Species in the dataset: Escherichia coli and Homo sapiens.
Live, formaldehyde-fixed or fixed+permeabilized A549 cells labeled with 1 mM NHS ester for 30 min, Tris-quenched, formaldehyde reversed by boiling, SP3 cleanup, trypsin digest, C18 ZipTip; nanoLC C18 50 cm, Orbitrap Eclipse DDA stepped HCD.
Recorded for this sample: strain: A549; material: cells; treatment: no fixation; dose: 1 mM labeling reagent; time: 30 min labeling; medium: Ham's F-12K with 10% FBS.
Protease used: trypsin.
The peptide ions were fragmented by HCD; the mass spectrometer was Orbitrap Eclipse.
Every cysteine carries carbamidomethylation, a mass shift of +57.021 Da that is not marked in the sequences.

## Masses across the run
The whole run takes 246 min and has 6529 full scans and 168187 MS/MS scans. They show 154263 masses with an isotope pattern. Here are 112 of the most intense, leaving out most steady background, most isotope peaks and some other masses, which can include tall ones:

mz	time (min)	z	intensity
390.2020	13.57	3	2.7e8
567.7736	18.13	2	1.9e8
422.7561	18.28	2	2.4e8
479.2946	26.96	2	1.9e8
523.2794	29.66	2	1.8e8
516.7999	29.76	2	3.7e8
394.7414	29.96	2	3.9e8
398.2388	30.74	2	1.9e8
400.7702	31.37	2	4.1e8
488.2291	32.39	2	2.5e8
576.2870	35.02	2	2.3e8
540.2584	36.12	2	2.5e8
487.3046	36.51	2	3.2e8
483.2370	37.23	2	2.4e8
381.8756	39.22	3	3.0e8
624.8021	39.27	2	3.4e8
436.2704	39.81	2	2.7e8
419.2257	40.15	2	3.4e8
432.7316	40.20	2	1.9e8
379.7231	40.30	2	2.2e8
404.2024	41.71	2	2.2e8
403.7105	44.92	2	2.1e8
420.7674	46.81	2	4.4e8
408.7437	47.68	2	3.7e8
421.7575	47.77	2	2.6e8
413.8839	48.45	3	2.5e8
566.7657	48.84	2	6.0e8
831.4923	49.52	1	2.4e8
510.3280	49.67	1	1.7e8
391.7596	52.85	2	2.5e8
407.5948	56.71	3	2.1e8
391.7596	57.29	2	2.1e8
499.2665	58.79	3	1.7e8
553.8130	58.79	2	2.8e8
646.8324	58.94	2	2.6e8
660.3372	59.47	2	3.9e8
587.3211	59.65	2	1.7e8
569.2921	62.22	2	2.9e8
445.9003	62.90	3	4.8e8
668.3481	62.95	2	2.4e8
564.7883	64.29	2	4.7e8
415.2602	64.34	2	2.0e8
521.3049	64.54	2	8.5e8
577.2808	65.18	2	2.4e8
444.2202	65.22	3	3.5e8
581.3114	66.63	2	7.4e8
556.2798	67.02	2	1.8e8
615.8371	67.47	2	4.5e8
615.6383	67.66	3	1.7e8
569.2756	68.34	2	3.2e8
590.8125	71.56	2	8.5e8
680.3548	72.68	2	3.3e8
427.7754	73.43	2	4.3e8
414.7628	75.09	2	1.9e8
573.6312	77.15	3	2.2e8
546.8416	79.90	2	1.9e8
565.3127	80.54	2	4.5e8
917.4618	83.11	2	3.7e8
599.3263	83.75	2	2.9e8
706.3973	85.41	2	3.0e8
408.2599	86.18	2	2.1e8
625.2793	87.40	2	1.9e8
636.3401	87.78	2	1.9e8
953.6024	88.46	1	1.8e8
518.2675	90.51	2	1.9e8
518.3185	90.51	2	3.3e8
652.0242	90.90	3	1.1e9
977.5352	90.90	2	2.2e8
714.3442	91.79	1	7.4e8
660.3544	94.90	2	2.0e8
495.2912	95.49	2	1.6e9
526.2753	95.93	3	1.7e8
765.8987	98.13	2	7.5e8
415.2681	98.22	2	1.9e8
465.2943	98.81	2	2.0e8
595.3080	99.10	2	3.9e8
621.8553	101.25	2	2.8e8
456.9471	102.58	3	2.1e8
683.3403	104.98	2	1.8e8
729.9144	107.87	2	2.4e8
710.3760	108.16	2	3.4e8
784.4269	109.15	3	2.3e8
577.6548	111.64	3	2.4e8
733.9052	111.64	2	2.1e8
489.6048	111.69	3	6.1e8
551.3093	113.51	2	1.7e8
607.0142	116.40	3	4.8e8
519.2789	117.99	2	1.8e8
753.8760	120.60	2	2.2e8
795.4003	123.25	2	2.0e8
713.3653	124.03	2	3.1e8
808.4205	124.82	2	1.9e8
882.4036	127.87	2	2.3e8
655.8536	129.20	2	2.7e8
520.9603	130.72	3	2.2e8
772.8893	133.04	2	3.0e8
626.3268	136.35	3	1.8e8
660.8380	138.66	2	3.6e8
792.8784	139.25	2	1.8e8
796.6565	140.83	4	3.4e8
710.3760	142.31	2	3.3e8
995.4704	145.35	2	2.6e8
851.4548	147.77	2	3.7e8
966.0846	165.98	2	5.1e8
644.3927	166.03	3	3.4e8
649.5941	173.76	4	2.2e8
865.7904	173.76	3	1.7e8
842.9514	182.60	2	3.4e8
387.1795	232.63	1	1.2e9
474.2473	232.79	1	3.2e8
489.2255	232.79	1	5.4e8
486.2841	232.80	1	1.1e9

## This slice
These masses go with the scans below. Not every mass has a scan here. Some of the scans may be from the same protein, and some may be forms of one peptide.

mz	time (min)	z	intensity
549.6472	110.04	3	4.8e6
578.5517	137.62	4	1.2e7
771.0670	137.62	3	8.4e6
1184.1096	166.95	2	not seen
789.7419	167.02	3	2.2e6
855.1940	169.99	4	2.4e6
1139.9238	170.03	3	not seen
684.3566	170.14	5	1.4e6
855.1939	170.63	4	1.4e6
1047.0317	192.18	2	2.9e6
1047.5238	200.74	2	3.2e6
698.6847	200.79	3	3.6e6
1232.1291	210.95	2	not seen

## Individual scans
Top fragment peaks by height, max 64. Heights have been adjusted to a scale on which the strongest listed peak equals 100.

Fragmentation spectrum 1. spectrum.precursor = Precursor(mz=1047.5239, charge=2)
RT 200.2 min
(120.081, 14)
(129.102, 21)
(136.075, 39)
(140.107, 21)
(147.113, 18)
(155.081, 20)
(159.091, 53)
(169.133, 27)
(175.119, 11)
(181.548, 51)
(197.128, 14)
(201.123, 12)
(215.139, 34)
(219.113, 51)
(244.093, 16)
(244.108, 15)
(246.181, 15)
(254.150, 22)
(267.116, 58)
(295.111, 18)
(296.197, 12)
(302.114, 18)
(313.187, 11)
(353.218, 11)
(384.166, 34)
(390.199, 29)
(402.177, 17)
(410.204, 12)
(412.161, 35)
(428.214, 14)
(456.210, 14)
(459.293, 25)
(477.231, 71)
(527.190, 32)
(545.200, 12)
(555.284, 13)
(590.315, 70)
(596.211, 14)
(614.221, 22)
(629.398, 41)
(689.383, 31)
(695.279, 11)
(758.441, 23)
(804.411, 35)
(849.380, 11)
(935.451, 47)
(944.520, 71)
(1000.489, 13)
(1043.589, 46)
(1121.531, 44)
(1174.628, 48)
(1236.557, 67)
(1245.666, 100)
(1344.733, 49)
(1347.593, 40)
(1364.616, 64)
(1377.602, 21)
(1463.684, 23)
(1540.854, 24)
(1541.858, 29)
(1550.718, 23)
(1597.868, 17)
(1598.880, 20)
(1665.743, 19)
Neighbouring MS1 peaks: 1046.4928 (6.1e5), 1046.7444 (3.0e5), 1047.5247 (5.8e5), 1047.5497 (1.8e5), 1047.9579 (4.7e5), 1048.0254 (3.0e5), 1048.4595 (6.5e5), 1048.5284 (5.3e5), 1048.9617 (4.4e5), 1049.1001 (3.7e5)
First choice: YMN[Deamidated]SGPVVAMVWEGLNVVK
P(correct): 95%
From: Isoform 3 of Nucleoside diphosphate kinase B (NME2, P22392-2) (or a close relative)
Ion assignments: 1245.666 [y11], 944.520 [y8], 267.116 [a2], 159.091 [imm W], 1344.733 [y12], 1174.628 [y10], 1043.589 [y9], 629.398 [y6], 136.075 [imm Y], 1541.858 [y14 iso1], 459.293 [y4], 1540.854 [y14], 758.441 [y7], 254.150 [GPV internal], 129.102 [y1-H2O], 1598.880 [y15 iso1], 295.111 [b2], 147.113 [y1], 1597.868 [y15], 246.181 [y2], 296.197 [PVV internal], 313.187 [NVV internal], 849.380 [b8], 353.218 [GPVV internal]

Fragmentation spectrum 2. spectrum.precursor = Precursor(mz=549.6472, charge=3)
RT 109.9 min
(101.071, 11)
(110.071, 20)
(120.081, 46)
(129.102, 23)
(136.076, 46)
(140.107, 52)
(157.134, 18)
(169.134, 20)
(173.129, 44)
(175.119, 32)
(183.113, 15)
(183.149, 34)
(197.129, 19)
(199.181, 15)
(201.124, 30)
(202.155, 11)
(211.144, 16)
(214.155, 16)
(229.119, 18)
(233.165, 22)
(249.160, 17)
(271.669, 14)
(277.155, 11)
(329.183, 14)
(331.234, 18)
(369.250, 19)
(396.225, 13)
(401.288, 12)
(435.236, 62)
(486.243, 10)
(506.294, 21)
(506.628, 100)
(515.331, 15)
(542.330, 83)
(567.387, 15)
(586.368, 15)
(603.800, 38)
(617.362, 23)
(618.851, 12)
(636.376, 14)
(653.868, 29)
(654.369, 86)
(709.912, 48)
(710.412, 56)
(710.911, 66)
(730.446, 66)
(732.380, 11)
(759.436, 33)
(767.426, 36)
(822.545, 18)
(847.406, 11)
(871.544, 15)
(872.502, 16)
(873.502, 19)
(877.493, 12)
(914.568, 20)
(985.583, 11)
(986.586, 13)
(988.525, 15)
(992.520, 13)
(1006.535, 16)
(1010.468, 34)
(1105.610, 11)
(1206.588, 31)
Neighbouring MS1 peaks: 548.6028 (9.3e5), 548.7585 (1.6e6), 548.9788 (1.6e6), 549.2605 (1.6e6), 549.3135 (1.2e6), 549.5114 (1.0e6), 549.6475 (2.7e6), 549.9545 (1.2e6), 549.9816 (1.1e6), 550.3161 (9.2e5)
First choice: LDFLRPYTVPNK[Propionyl]K
P(correct): 70%
Other candidates: LDFLRPYTVPNKK[Propionyl] (confidence 20%)
These differ only in where the modification sits.
From: Proteasome subunit beta type-7 (PSMB7, Q99436)
Ion assignments, assuming the first: 542.330 [y4], 710.911 [y11 2+ iso2], 710.412 [y11 2+ iso1], 709.912 [y11 2+], 136.076 [imm Y], 120.081 [imm F], 767.426 [y12 2+], 201.124 [a2], 129.102 [y1-H2O], 331.234 [y2], 229.119 [b2], 1006.535 [b8], 988.525 [b8-H2O], 636.376 [y10 2+], 271.669 [y4 2+], 396.225 [PNK[Propionyl] internal], 1105.610 [b9]

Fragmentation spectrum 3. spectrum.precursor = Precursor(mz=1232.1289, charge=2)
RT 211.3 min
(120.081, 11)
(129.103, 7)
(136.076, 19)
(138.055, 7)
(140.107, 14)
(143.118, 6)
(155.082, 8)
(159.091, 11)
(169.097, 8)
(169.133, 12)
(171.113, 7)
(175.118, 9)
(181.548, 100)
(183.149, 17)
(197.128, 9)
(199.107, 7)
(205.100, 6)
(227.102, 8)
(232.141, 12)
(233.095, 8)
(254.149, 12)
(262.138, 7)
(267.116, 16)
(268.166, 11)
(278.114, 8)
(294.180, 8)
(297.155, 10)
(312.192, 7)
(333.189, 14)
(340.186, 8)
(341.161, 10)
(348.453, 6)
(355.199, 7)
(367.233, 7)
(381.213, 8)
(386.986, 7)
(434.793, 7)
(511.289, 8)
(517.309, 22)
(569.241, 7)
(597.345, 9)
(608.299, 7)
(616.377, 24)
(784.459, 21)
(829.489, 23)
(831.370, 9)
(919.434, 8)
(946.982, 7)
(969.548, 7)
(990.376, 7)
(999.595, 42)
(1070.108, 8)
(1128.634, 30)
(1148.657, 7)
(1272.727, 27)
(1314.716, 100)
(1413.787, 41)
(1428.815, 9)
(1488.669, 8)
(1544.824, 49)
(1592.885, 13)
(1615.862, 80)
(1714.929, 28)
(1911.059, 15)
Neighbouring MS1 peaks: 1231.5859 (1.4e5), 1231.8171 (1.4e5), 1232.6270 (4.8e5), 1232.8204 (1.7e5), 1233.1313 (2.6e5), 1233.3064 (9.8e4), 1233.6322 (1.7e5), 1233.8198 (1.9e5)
First choice: YMNSGPVVAMVWEGLNVVK[Propionyl]TGR
P(correct): 90%
From: Isoform 3 of Nucleoside diphosphate kinase B (NME2, P22392-2) (or a close relative)
Ion assignments: 1314.716 [y11], 1615.862 [y14], 1544.824 [y13], 999.595 [y9], 1413.787 [y12], 1128.634 [y10], 1714.929 [y15], 616.377 [y5], 829.489 [y7], 517.309 [y4], 136.076 [imm Y], 267.116 [a2], 1911.059 [y17], 333.189 [y3], 169.133 [PV-CO internal], 232.141 [y2], 254.149 [GPV internal], 159.091 [imm W], 197.128 [PV internal], 175.118 [y1], 831.370 [b8-NH3], 597.345 [PVVAMV internal], 919.434 [b9], 155.082 [GP internal], 367.233 [PVVA internal], 171.113 [VA internal], 143.118 [VA-CO internal]

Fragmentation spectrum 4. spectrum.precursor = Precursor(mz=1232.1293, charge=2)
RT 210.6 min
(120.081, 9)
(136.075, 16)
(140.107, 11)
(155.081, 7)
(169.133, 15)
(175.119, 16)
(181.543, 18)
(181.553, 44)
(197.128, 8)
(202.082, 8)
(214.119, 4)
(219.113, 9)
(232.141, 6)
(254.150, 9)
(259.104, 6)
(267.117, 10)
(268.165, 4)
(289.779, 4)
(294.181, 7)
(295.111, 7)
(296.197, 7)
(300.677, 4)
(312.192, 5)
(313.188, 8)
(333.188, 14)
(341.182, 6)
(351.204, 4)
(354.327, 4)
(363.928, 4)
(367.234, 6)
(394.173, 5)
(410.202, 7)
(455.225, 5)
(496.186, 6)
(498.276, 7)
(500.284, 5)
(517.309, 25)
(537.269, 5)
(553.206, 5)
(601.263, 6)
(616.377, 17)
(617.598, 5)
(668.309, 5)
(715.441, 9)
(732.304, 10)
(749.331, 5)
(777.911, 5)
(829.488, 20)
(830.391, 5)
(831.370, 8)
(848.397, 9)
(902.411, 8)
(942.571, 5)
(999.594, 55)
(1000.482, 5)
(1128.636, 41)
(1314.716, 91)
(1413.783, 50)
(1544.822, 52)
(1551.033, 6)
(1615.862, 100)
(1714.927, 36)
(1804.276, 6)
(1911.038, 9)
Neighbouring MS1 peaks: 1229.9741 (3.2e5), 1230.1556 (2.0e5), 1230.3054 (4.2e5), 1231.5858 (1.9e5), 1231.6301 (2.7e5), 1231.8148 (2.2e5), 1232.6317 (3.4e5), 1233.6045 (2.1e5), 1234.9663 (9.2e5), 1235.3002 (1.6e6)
Same precursor as scan 3. The peaks in common include that scan's y9, y10, y11, y12, y13, y14, y15 and y17.
First choice: YMNSGPVVAMVWEGLNVVK[Propionyl]TGR
P(correct): 90%
From: Isoform 3 of Nucleoside diphosphate kinase B (NME2, P22392-2) (or a close relative)
Ion assignments: 1615.862 [y14], 1314.716 [y11], 999.594 [y9], 1544.822 [y13], 1413.783 [y12], 1128.636 [y10], 1714.927 [y15], 517.309 [y4], 829.488 [y7], 616.377 [y5], 136.075 [imm Y], 175.119 [y1], 169.133 [PV-CO internal], 333.188 [y3], 267.117 [a2], 732.304 [b7-NH3], 715.441 [y6], 1911.038 [y17], 254.150 [GPV internal], 848.397 [b8], 831.370 [b8-NH3], 202.082 [NS internal], 902.411 [b9-NH3], 313.188 [NVV internal], 197.128 [PV internal], 296.197 [PVV internal], 498.276 [PVVAM internal], 155.081 [GP internal], 295.111 [b2], 232.141 [y2], 341.182 [SGPV internal], 259.104 [NSG internal], 367.234 [PVVA internal], 496.186 [b4], 749.331 [b7], 942.571 [y8], 553.206 [b5], 500.284 [y4-NH3], 830.391 [b8-H2O], 214.119 [NV internal]

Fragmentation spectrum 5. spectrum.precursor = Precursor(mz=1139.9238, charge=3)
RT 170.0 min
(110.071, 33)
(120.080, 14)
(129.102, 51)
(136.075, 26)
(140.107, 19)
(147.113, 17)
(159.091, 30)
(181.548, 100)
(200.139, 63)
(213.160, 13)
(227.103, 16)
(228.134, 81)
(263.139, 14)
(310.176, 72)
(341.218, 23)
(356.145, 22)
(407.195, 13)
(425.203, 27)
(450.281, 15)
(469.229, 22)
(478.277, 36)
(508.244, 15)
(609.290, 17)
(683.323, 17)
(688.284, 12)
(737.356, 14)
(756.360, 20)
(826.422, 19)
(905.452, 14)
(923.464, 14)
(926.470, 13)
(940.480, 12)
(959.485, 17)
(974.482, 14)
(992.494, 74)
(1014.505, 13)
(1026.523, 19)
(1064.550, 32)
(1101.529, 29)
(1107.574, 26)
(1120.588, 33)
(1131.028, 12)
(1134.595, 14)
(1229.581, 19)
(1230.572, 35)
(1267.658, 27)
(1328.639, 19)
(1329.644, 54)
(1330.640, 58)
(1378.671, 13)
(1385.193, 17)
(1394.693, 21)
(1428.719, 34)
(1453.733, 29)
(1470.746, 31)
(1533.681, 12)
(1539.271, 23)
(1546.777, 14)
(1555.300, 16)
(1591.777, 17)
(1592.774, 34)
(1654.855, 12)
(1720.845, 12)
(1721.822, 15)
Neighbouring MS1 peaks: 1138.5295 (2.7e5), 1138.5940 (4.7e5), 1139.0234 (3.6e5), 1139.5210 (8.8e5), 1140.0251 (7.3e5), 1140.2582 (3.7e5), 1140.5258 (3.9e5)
First choice: NIIHGSDSVK[Propionyl]SAEKEISLWFKPEELVDYK
P(correct): 85%
From: Isoform 3 of Nucleoside diphosphate kinase B (NME2, P22392-2) (or a close relative)
Ion assignments: 228.134 [b2], 992.494 [y8], 310.176 [y2], 200.139 [a2], 129.102 [y1-H2O], 478.277 [b4], 1120.588 [y9], 110.071 [imm H], 1470.746 [y25 2+], 159.091 [imm W], 1453.733 [y11], 1267.658 [y10], 425.203 [y3], 136.075 [imm Y], 1107.574 [b10], 1539.271 [y26 2+], 341.218 [b3], 469.229 [PEEL internal], 356.145 [PEE internal], 1394.693 [b13], 826.422 [b15 2+], 1026.523 [y26 3+], 147.113 [y1], 683.323 [PEELVD internal], 227.103 [PE internal], 450.281 [a4], 905.452 [b9-H2O], 923.464 [b9], 974.482 [y8-H2O], 120.080 [imm F], 737.356 [b7], 407.195 [y3-H2O], 213.160 [LV internal], 926.470 [b17 2+]

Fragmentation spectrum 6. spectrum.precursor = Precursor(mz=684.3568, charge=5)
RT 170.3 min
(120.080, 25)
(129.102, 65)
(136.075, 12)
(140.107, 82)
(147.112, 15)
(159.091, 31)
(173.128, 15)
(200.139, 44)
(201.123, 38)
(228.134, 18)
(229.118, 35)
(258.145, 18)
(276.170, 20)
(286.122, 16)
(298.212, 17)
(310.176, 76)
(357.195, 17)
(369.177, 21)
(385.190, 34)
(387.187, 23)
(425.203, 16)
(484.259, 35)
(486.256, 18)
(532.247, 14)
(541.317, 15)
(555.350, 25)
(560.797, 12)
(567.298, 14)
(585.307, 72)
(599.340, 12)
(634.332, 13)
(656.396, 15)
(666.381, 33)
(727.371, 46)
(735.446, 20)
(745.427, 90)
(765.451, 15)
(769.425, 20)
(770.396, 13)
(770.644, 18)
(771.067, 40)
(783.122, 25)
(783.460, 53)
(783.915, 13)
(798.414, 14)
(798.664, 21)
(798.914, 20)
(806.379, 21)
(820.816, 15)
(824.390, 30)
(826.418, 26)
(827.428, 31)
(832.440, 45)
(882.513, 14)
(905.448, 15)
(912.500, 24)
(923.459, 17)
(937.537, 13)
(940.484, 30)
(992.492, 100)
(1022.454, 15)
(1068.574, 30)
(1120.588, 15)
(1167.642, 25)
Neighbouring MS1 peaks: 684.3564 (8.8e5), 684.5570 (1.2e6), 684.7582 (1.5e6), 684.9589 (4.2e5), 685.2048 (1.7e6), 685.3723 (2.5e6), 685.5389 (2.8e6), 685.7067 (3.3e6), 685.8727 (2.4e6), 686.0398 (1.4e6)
First choice: NIIHGSDSVK[Propionyl]SAEKEISLWFKPEELVDYK
P(correct): 40%
Other candidates: NIIHGSDSVKSAEK[Propionyl]EISLWFKPEELVDYK (confidence 40%)
These differ only in where the modification sits.
From: Isoform 3 of Nucleoside diphosphate kinase B (NME2, P22392-2) (or a close relative)
Ion assignments, assuming the first: 992.492 [y8], 310.176 [y2], 129.102 [y1-H2O], 727.371 [y11 2+], 832.440 [y20 3+], 200.139 [a2], 771.067 [y19 3+], 159.091 [imm W], 827.428 [y13 2+], 824.390 [b8], 826.418 [b15 2+], 120.080 [imm F], 387.187 [EKE internal], 806.379 [b8-H2O], 369.177 [EKE-H2O internal], 228.134 [b2], 486.256 [DSVK[Propionyl] internal], 923.459 [b9], 425.203 [y3], 1120.588 [y9], 147.112 [y1], 905.448 [b9-H2O], 783.915 [y12 2+], 634.332 [y10 2+], 560.797 [y9 2+], 136.075 [imm Y]

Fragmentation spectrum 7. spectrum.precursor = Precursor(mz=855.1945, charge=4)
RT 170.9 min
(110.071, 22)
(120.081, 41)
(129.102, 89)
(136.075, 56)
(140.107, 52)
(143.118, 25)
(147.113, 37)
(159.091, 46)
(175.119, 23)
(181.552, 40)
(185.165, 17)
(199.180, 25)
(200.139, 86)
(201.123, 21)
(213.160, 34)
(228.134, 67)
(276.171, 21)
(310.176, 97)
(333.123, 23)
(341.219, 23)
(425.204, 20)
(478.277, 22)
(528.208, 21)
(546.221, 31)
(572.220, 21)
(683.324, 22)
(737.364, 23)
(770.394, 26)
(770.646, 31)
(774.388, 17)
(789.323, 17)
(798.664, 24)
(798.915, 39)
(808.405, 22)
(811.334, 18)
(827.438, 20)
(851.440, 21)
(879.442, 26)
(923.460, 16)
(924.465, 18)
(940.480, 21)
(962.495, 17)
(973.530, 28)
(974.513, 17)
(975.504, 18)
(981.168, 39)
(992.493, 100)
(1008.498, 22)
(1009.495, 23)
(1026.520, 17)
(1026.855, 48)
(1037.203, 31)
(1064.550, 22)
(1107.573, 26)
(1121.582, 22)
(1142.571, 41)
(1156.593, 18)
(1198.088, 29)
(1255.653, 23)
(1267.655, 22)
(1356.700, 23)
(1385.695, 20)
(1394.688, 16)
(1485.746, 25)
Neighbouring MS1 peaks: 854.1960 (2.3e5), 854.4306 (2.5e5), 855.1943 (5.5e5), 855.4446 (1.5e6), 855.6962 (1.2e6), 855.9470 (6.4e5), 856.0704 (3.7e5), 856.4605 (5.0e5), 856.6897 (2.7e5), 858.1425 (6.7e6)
First choice: NIIHGSDSVK[Propionyl]SAEKEISLWFKPEELVDYK
P(correct): 35%
From: Isoform 3 of Nucleoside diphosphate kinase B (NME2, P22392-2) (or a close relative), if the peptide is right
Ion assignments: 992.493 [y8], 310.176 [y2], 129.102 [y1-H2O], 200.139 [a2], 228.134 [b2], 136.075 [imm Y], 1026.855 [y26 3+ iso1], 159.091 [imm W], 120.081 [imm F], 147.113 [y1], 1107.573 [b10], 341.219 [b3], 737.364 [b7], 683.324 [PEELVD internal], 110.071 [imm H], 1267.655 [y10], 478.277 [b4], 425.204 [y3], 924.465 [b9 iso1], 1026.520 [y26 3+], 974.513 [b18-NH3 2+], 1394.688 [b13], 923.460 [b9]

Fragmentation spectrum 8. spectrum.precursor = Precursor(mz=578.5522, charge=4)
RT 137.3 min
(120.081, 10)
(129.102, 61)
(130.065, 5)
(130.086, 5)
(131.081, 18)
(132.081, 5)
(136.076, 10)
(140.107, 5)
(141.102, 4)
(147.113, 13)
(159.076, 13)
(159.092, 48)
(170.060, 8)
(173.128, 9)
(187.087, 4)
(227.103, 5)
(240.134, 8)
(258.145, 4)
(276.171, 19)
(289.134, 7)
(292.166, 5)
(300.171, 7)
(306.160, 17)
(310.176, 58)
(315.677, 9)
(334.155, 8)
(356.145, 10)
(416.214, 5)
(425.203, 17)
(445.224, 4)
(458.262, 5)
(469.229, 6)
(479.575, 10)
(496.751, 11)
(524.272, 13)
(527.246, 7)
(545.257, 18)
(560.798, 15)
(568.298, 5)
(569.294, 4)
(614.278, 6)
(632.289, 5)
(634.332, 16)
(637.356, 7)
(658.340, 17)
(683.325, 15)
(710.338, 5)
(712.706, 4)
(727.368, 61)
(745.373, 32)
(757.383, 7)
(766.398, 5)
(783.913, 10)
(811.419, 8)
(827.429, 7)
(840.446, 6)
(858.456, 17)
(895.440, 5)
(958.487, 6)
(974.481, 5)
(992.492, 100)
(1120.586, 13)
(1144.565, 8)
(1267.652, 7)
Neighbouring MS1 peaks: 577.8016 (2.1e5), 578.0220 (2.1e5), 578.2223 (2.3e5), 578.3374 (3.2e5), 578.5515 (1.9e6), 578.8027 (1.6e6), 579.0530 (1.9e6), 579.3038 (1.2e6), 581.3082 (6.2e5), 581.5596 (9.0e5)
Compared with scan 5, this peptide measures about 1106.57 Da lighter. Recurring here: that scan's y1, y2, y3, y8, y9 and y10.
First choice: SAEKEISLWFKPEELVDYK
P(correct): 99%
From: Isoform 3 of Nucleoside diphosphate kinase B (NME2, P22392-2) (or a close relative)
Ion assignments: 992.492 [y8], 727.368 [y11 2+], 129.102 [y1-H2O], 310.176 [y2], 159.092 [imm W], 745.373 [b7], 276.171 [FK internal], 131.081 [a2], 545.257 [b5], 425.203 [y3], 858.456 [b8], 306.160 [WF-CO internal], 658.340 [b6], 634.332 [y10 2+], 560.798 [y9 2+], 683.325 [PEELVD internal], 524.272 [y4], 159.076 [b2], 1120.586 [y9], 147.113 [y1], 496.751 [y8 2+], 136.076 [imm Y], 356.145 [PEE internal], 120.081 [imm F], 783.913 [y12 2+], 240.134 [EK-H2O internal], 334.155 [WF internal], 637.356 [y5], 300.171 [LW internal], 527.246 [b5-H2O], 827.429 [y13 2+], 1267.652 [y10], 840.446 [b8-H2O], 469.229 [PEEL internal], 895.440 [y7], 416.214 [b4], 766.398 [y6], 458.262 [KEIS internal], 227.103 [PE internal], 974.481 [y8-H2O], 568.298 [PEELV internal], 130.086 [y1-NH3], 292.166 [y2-H2O], 258.145 [EK internal]

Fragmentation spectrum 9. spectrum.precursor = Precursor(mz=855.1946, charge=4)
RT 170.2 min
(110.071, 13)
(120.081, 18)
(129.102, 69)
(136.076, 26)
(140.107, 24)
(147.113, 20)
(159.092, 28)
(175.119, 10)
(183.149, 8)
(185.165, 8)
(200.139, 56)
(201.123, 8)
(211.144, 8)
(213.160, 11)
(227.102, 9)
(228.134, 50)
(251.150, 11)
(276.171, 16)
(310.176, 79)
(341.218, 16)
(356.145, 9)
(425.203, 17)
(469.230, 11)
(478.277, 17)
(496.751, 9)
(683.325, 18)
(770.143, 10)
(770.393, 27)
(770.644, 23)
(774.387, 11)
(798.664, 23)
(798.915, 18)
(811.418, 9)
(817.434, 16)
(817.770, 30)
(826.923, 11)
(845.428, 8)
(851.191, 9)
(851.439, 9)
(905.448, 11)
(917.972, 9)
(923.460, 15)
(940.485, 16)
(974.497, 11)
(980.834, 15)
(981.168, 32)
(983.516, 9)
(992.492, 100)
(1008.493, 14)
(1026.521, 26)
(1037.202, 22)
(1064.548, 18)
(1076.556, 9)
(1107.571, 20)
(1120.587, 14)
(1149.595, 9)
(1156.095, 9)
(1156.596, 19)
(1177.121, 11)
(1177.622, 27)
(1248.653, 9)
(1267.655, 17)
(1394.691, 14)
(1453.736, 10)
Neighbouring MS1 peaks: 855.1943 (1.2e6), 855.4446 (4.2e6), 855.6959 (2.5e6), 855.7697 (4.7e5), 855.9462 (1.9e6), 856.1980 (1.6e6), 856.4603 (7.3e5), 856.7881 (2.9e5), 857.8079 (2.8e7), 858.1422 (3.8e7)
First choice: NIIHGSDSVK[Propionyl]SAEKEISLWFKPEELVDYK
P(correct): 40%
From: Isoform 3 of Nucleoside diphosphate kinase B (NME2, P22392-2) (or a close relative), if the peptide is right
Ion assignments: 992.492 [y8], 310.176 [y2], 129.102 [y1-H2O], 200.139 [a2], 228.134 [b2], 981.168 [y25 3+ iso1], 159.092 [imm W], 770.393 [y26 4+ iso1], 136.076 [imm Y], 1026.521 [y26 3+], 770.644 [y26 4+ iso2], 147.113 [y1], 1107.571 [b10], 1156.596 [y19 2+ iso1], 120.081 [imm F], 683.325 [PEELVD internal], 478.277 [b4], 425.203 [y3], 1267.655 [y10], 276.171 [FK internal], 341.218 [b3], 980.834 [y25 3+], 923.460 [b9], 1394.691 [b13], 1120.587 [y9], 110.071 [imm H], 469.230 [PEEL internal], 251.150 [IH internal], 213.160 [LV internal], 905.448 [b9-H2O], 1453.736 [y11], 770.143 [y26 4+], 1156.095 [y19 2+], 1149.595 [b20 2+], 356.145 [PEE internal], 227.102 [PE internal], 496.751 [y8 2+], 201.123 [IS internal], 185.165 [LV-CO internal]

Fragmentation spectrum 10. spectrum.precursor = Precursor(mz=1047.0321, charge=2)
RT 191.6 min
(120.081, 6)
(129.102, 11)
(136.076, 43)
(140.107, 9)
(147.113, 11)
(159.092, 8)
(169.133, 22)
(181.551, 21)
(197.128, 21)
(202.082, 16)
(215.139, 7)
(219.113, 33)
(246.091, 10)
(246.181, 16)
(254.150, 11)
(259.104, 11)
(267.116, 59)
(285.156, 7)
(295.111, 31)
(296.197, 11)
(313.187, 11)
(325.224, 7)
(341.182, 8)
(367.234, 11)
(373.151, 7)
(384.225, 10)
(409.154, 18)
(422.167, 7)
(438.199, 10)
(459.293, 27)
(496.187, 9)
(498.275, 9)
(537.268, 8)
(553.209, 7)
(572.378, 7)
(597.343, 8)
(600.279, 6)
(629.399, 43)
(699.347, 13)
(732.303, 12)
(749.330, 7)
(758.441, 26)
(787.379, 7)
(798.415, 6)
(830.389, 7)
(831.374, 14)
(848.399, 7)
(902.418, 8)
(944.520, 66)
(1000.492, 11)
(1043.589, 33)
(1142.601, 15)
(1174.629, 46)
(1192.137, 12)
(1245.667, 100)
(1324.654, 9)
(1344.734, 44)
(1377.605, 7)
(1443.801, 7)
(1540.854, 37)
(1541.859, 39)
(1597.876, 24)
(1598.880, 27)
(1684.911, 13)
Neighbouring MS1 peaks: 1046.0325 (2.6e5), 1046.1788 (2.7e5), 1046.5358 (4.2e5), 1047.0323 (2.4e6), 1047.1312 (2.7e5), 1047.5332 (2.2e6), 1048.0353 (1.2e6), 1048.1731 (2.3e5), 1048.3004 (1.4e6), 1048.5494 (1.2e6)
Compared with scan 1, this peptide measures about 0.98 Da lighter. The peaks in common include scan 1's y7, y8, y9, y10, y11, y12, y14 and y15. Moved by the same mass: scan 1's b8 to 848.399.
First choice: YMNSGPVVAMVWEGLNVVK
P(correct): 99%
From: Isoform 3 of Nucleoside diphosphate kinase B (NME2, P22392-2) (or a close relative)
Ion assignments: 1245.667 [y11], 944.520 [y8], 267.116 [a2], 1174.629 [y10], 1344.734 [y12], 136.076 [imm Y], 629.399 [y6], 1541.859 [y14 iso1], 1540.854 [y14], 1043.589 [y9], 295.111 [b2], 1598.880 [y15 iso1], 459.293 [y4], 758.441 [y7], 1597.876 [y15], 169.133 [PV-CO internal], 197.128 [PV internal], 409.154 [b3], 202.082 [NS internal], 246.181 [y2], 831.374 [b8-NH3], 1684.911 [y16], 732.303 [b7-NH3], 313.187 [NVV internal], 259.104 [NSG internal], 367.234 [PVVA internal], 147.113 [y1], 296.197 [PVV internal], 254.150 [GPV internal], 129.102 [y1-H2O], 246.091 [MN internal], 384.225 [GLNV internal], 496.187 [b4], 498.275 [PVVAM internal], 341.182 [SGPV internal], 597.343 [PVVAMV internal], 159.092 [imm W], 830.389 [b8-H2O], 572.378 [y5], 285.156 [GLN internal], 553.209 [b5], 749.330 [b7], 848.399 [b8], 373.151 [WEG internal], 1443.801 [y13]

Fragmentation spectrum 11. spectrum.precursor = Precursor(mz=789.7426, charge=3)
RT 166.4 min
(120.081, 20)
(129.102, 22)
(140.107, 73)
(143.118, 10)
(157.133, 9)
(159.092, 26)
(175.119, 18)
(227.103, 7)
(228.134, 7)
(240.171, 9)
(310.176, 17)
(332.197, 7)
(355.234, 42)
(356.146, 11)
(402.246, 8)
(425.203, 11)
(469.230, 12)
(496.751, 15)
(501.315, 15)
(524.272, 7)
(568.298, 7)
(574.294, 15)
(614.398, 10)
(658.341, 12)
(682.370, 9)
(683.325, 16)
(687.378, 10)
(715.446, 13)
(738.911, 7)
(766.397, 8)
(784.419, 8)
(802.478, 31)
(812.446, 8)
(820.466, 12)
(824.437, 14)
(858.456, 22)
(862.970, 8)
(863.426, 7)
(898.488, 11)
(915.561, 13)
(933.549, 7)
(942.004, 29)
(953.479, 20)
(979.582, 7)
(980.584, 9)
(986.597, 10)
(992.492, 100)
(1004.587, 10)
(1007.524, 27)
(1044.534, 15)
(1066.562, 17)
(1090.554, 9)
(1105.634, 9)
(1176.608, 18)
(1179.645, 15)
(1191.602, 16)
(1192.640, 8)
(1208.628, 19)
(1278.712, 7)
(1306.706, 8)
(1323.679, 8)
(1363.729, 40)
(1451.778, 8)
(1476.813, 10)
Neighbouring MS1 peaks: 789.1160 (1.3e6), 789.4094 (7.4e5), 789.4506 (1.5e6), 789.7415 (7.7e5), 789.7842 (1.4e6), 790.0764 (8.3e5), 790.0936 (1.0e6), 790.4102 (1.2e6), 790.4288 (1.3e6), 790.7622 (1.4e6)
Against scan 8, the neutral mass is about 56.03 Da heavier. The peaks in common include scan 8's b6, b8, y2, y3, y4, y6, y8 and y8 2+. Moved by the same mass: that scan's y9 to 1176.608, y10 to 1323.679.
First choice: SAEKEISLWFK[Propionyl]PEELVDYK
P(correct): 90%
From: Isoform 3 of Nucleoside diphosphate kinase B (NME2, P22392-2) (or a close relative)
Ion assignments: 992.492 [y8], 159.092 [imm W], 858.456 [b8], 129.102 [y1-H2O], 120.081 [imm F], 1176.608 [y9], 310.176 [y2], 683.325 [PEELVD internal], 1191.602 [b10], 496.751 [y8 2+], 1044.534 [b9], 658.341 [b6], 469.230 [PEEL internal], 356.146 [PEE internal], 425.203 [y3], 1323.679 [y10], 766.397 [y6], 568.298 [PEELV internal], 524.272 [y4]

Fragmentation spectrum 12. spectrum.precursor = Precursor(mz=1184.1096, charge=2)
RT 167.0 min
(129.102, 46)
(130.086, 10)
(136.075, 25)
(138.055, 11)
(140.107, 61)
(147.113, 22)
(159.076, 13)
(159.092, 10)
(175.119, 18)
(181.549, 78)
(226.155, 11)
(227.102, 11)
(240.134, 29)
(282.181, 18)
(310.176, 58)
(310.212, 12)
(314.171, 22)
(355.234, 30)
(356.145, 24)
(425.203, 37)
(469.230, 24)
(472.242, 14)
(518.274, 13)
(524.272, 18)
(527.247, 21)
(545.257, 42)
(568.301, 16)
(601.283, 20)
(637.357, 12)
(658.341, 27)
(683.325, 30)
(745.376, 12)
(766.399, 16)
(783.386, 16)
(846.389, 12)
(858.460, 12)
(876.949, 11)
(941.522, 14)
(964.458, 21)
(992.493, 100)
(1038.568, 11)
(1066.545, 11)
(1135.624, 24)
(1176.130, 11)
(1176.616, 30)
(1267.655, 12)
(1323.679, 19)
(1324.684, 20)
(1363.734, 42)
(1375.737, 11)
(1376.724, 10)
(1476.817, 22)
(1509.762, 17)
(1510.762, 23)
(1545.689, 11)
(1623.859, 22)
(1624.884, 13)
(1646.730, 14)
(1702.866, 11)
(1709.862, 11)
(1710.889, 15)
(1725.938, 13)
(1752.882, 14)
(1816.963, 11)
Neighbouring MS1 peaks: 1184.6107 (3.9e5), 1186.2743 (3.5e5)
The same neutral mass as scan 11, in a different charge state. Recurring here: scan 11's b8, y2, y3, y4, y6, y8, y9 and y10.
First choice: SAEKEISLWFK[Propionyl]PEELVDYK
P(correct): 90%
From: Isoform 3 of Nucleoside diphosphate kinase B (NME2, P22392-2) (or a close relative)
Ion assignments: 992.493 [y8], 310.176 [y2], 129.102 [y1-H2O], 545.257 [b5], 425.203 [y3], 683.325 [PEELVD internal], 1176.616 [y9], 658.341 [b6], 136.075 [imm Y], 469.230 [PEEL internal], 356.145 [PEE internal], 1510.762 [y11 iso1], 147.113 [y1], 527.247 [b5-H2O], 1324.684 [y10 iso1], 1323.679 [y10], 524.272 [y4], 1509.762 [y11], 568.301 [PEELV internal], 766.399 [y6], 159.076 [b2], 518.274 [WFK[Propionyl] internal], 858.460 [b8], 637.357 [y5], 745.376 [b7], 1375.737 [b11], 130.086 [y1-NH3], 159.092 [imm W]

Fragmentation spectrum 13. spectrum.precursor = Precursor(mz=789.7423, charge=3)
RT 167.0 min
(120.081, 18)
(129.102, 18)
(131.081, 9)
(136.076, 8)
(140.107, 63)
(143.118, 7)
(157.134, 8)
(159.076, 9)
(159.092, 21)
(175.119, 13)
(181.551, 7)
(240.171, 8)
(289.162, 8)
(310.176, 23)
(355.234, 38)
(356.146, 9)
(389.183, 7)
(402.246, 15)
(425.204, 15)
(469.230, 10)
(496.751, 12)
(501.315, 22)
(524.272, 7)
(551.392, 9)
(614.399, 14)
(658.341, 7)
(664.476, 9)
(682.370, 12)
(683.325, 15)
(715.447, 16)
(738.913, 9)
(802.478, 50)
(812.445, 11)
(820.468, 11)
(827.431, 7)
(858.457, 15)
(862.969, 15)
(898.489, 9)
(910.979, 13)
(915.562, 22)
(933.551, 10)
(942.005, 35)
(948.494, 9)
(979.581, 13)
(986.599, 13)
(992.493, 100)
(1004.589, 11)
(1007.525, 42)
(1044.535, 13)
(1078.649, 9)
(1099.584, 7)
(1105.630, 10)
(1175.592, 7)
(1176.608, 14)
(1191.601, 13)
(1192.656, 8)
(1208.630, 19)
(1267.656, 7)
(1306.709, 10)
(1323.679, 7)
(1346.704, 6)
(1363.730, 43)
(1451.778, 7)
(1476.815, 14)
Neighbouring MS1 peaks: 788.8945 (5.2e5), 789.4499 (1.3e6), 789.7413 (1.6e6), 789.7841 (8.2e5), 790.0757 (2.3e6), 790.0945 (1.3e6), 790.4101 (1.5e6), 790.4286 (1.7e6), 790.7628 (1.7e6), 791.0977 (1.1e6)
First choice: unassigned

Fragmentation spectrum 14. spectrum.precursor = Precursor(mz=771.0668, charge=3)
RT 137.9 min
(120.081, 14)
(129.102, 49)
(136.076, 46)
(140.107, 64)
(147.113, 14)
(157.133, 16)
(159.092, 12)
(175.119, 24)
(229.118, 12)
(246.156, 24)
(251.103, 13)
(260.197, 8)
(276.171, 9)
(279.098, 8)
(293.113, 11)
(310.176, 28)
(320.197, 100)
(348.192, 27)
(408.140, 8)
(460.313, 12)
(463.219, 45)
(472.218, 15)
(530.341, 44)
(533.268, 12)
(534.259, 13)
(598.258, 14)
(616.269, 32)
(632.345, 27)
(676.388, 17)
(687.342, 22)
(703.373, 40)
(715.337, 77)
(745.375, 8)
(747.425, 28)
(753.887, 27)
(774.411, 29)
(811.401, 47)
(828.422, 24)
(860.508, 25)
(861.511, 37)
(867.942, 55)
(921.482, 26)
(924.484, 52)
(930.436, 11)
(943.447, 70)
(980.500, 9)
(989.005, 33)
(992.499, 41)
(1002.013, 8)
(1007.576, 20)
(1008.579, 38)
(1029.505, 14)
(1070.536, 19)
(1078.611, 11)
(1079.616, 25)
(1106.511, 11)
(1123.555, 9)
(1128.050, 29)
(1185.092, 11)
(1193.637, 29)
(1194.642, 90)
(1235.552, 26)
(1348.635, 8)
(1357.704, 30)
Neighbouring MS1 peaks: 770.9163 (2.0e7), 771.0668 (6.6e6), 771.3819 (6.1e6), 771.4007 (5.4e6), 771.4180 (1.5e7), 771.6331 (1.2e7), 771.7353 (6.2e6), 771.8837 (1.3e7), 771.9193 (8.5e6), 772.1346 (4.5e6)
The same neutral mass as scan 8, at another charge. Shared peaks include scan 8's b7, y1, y2 and y8.
First choice: SAEKEISLWFKPEELVDYK
P(correct): 60%
From: Isoform 3 of Nucleoside diphosphate kinase B (NME2, P22392-2) (or a close relative), if the peptide is right
Ion assignments: 129.102 [y1-H2O], 136.076 [imm Y], 992.499 [y8], 310.176 [y2], 120.081 [imm F], 147.113 [y1], 159.092 [imm W], 745.375 [b7]
Likely co-fragmented peptide: KICALDDNVCMAFAGLTADAR, 3+, precursor 771.37. Ions: 175.119 [y1], 246.156 [y2], 533.268 [y5], 703.373 [y7], 774.411 [y8], 921.482 [y9], 930.436 [b8], 1029.505 [b9], 1123.555 [y11]

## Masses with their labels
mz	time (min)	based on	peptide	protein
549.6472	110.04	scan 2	LDFLRPYTVPNK[Propionyl]K (site uncertain)	PSMB7
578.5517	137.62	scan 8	SAEKEISLWFKPEELVDYK	NME2 (or a close relative)
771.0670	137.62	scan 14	SAEKEISLWFKPEELVDYK (uncertain)	NME2 (or a close relative), if the peptide is right
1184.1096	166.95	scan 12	SAEKEISLWFK[Propionyl]PEELVDYK	NME2 (or a close relative)
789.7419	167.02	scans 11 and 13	SAEKEISLWFK[Propionyl]PEELVDYK	NME2 (or a close relative)
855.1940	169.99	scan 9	NIIHGSDSVK[Propionyl]SAEKEISLWFKPEELVDYK (only a guess)	NME2 (or a close relative), if the peptide is right
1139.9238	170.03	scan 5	NIIHGSDSVK[Propionyl]SAEKEISLWFKPEELVDYK	NME2 (or a close relative)
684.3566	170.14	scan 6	NIIHGSDSVK[Propionyl]SAEKEISLWFKPEELVDYK (site uncertain)	NME2 (or a close relative)
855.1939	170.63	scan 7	NIIHGSDSVK[Propionyl]SAEKEISLWFKPEELVDYK (only a guess)	NME2 (or a close relative), if the peptide is right
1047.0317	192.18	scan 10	YMNSGPVVAMVWEGLNVVK	NME2 (or a close relative)
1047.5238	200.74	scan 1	YMN[Deamidated]SGPVVAMVWEGLNVVK	NME2 (or a close relative)
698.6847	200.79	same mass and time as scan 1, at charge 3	YMN[Deamidated]SGPVVAMVWEGLNVVK	NME2 (or a close relative)
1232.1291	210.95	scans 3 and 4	YMNSGPVVAMVWEGLNVVK[Propionyl]TGR	NME2 (or a close relative)

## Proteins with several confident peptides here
- Scans 1, 3, 4, 5, 6, 8, 10, 11 and 12: 4 peptides of Isoform 3 of Nucleoside diphosphate kinase B (NME2, P22392-2). These scans cover residues 182-203 and 230-258 of its 267 residues. Each could also come from a close relative. Scans 7, 9 and 14 may belong here too.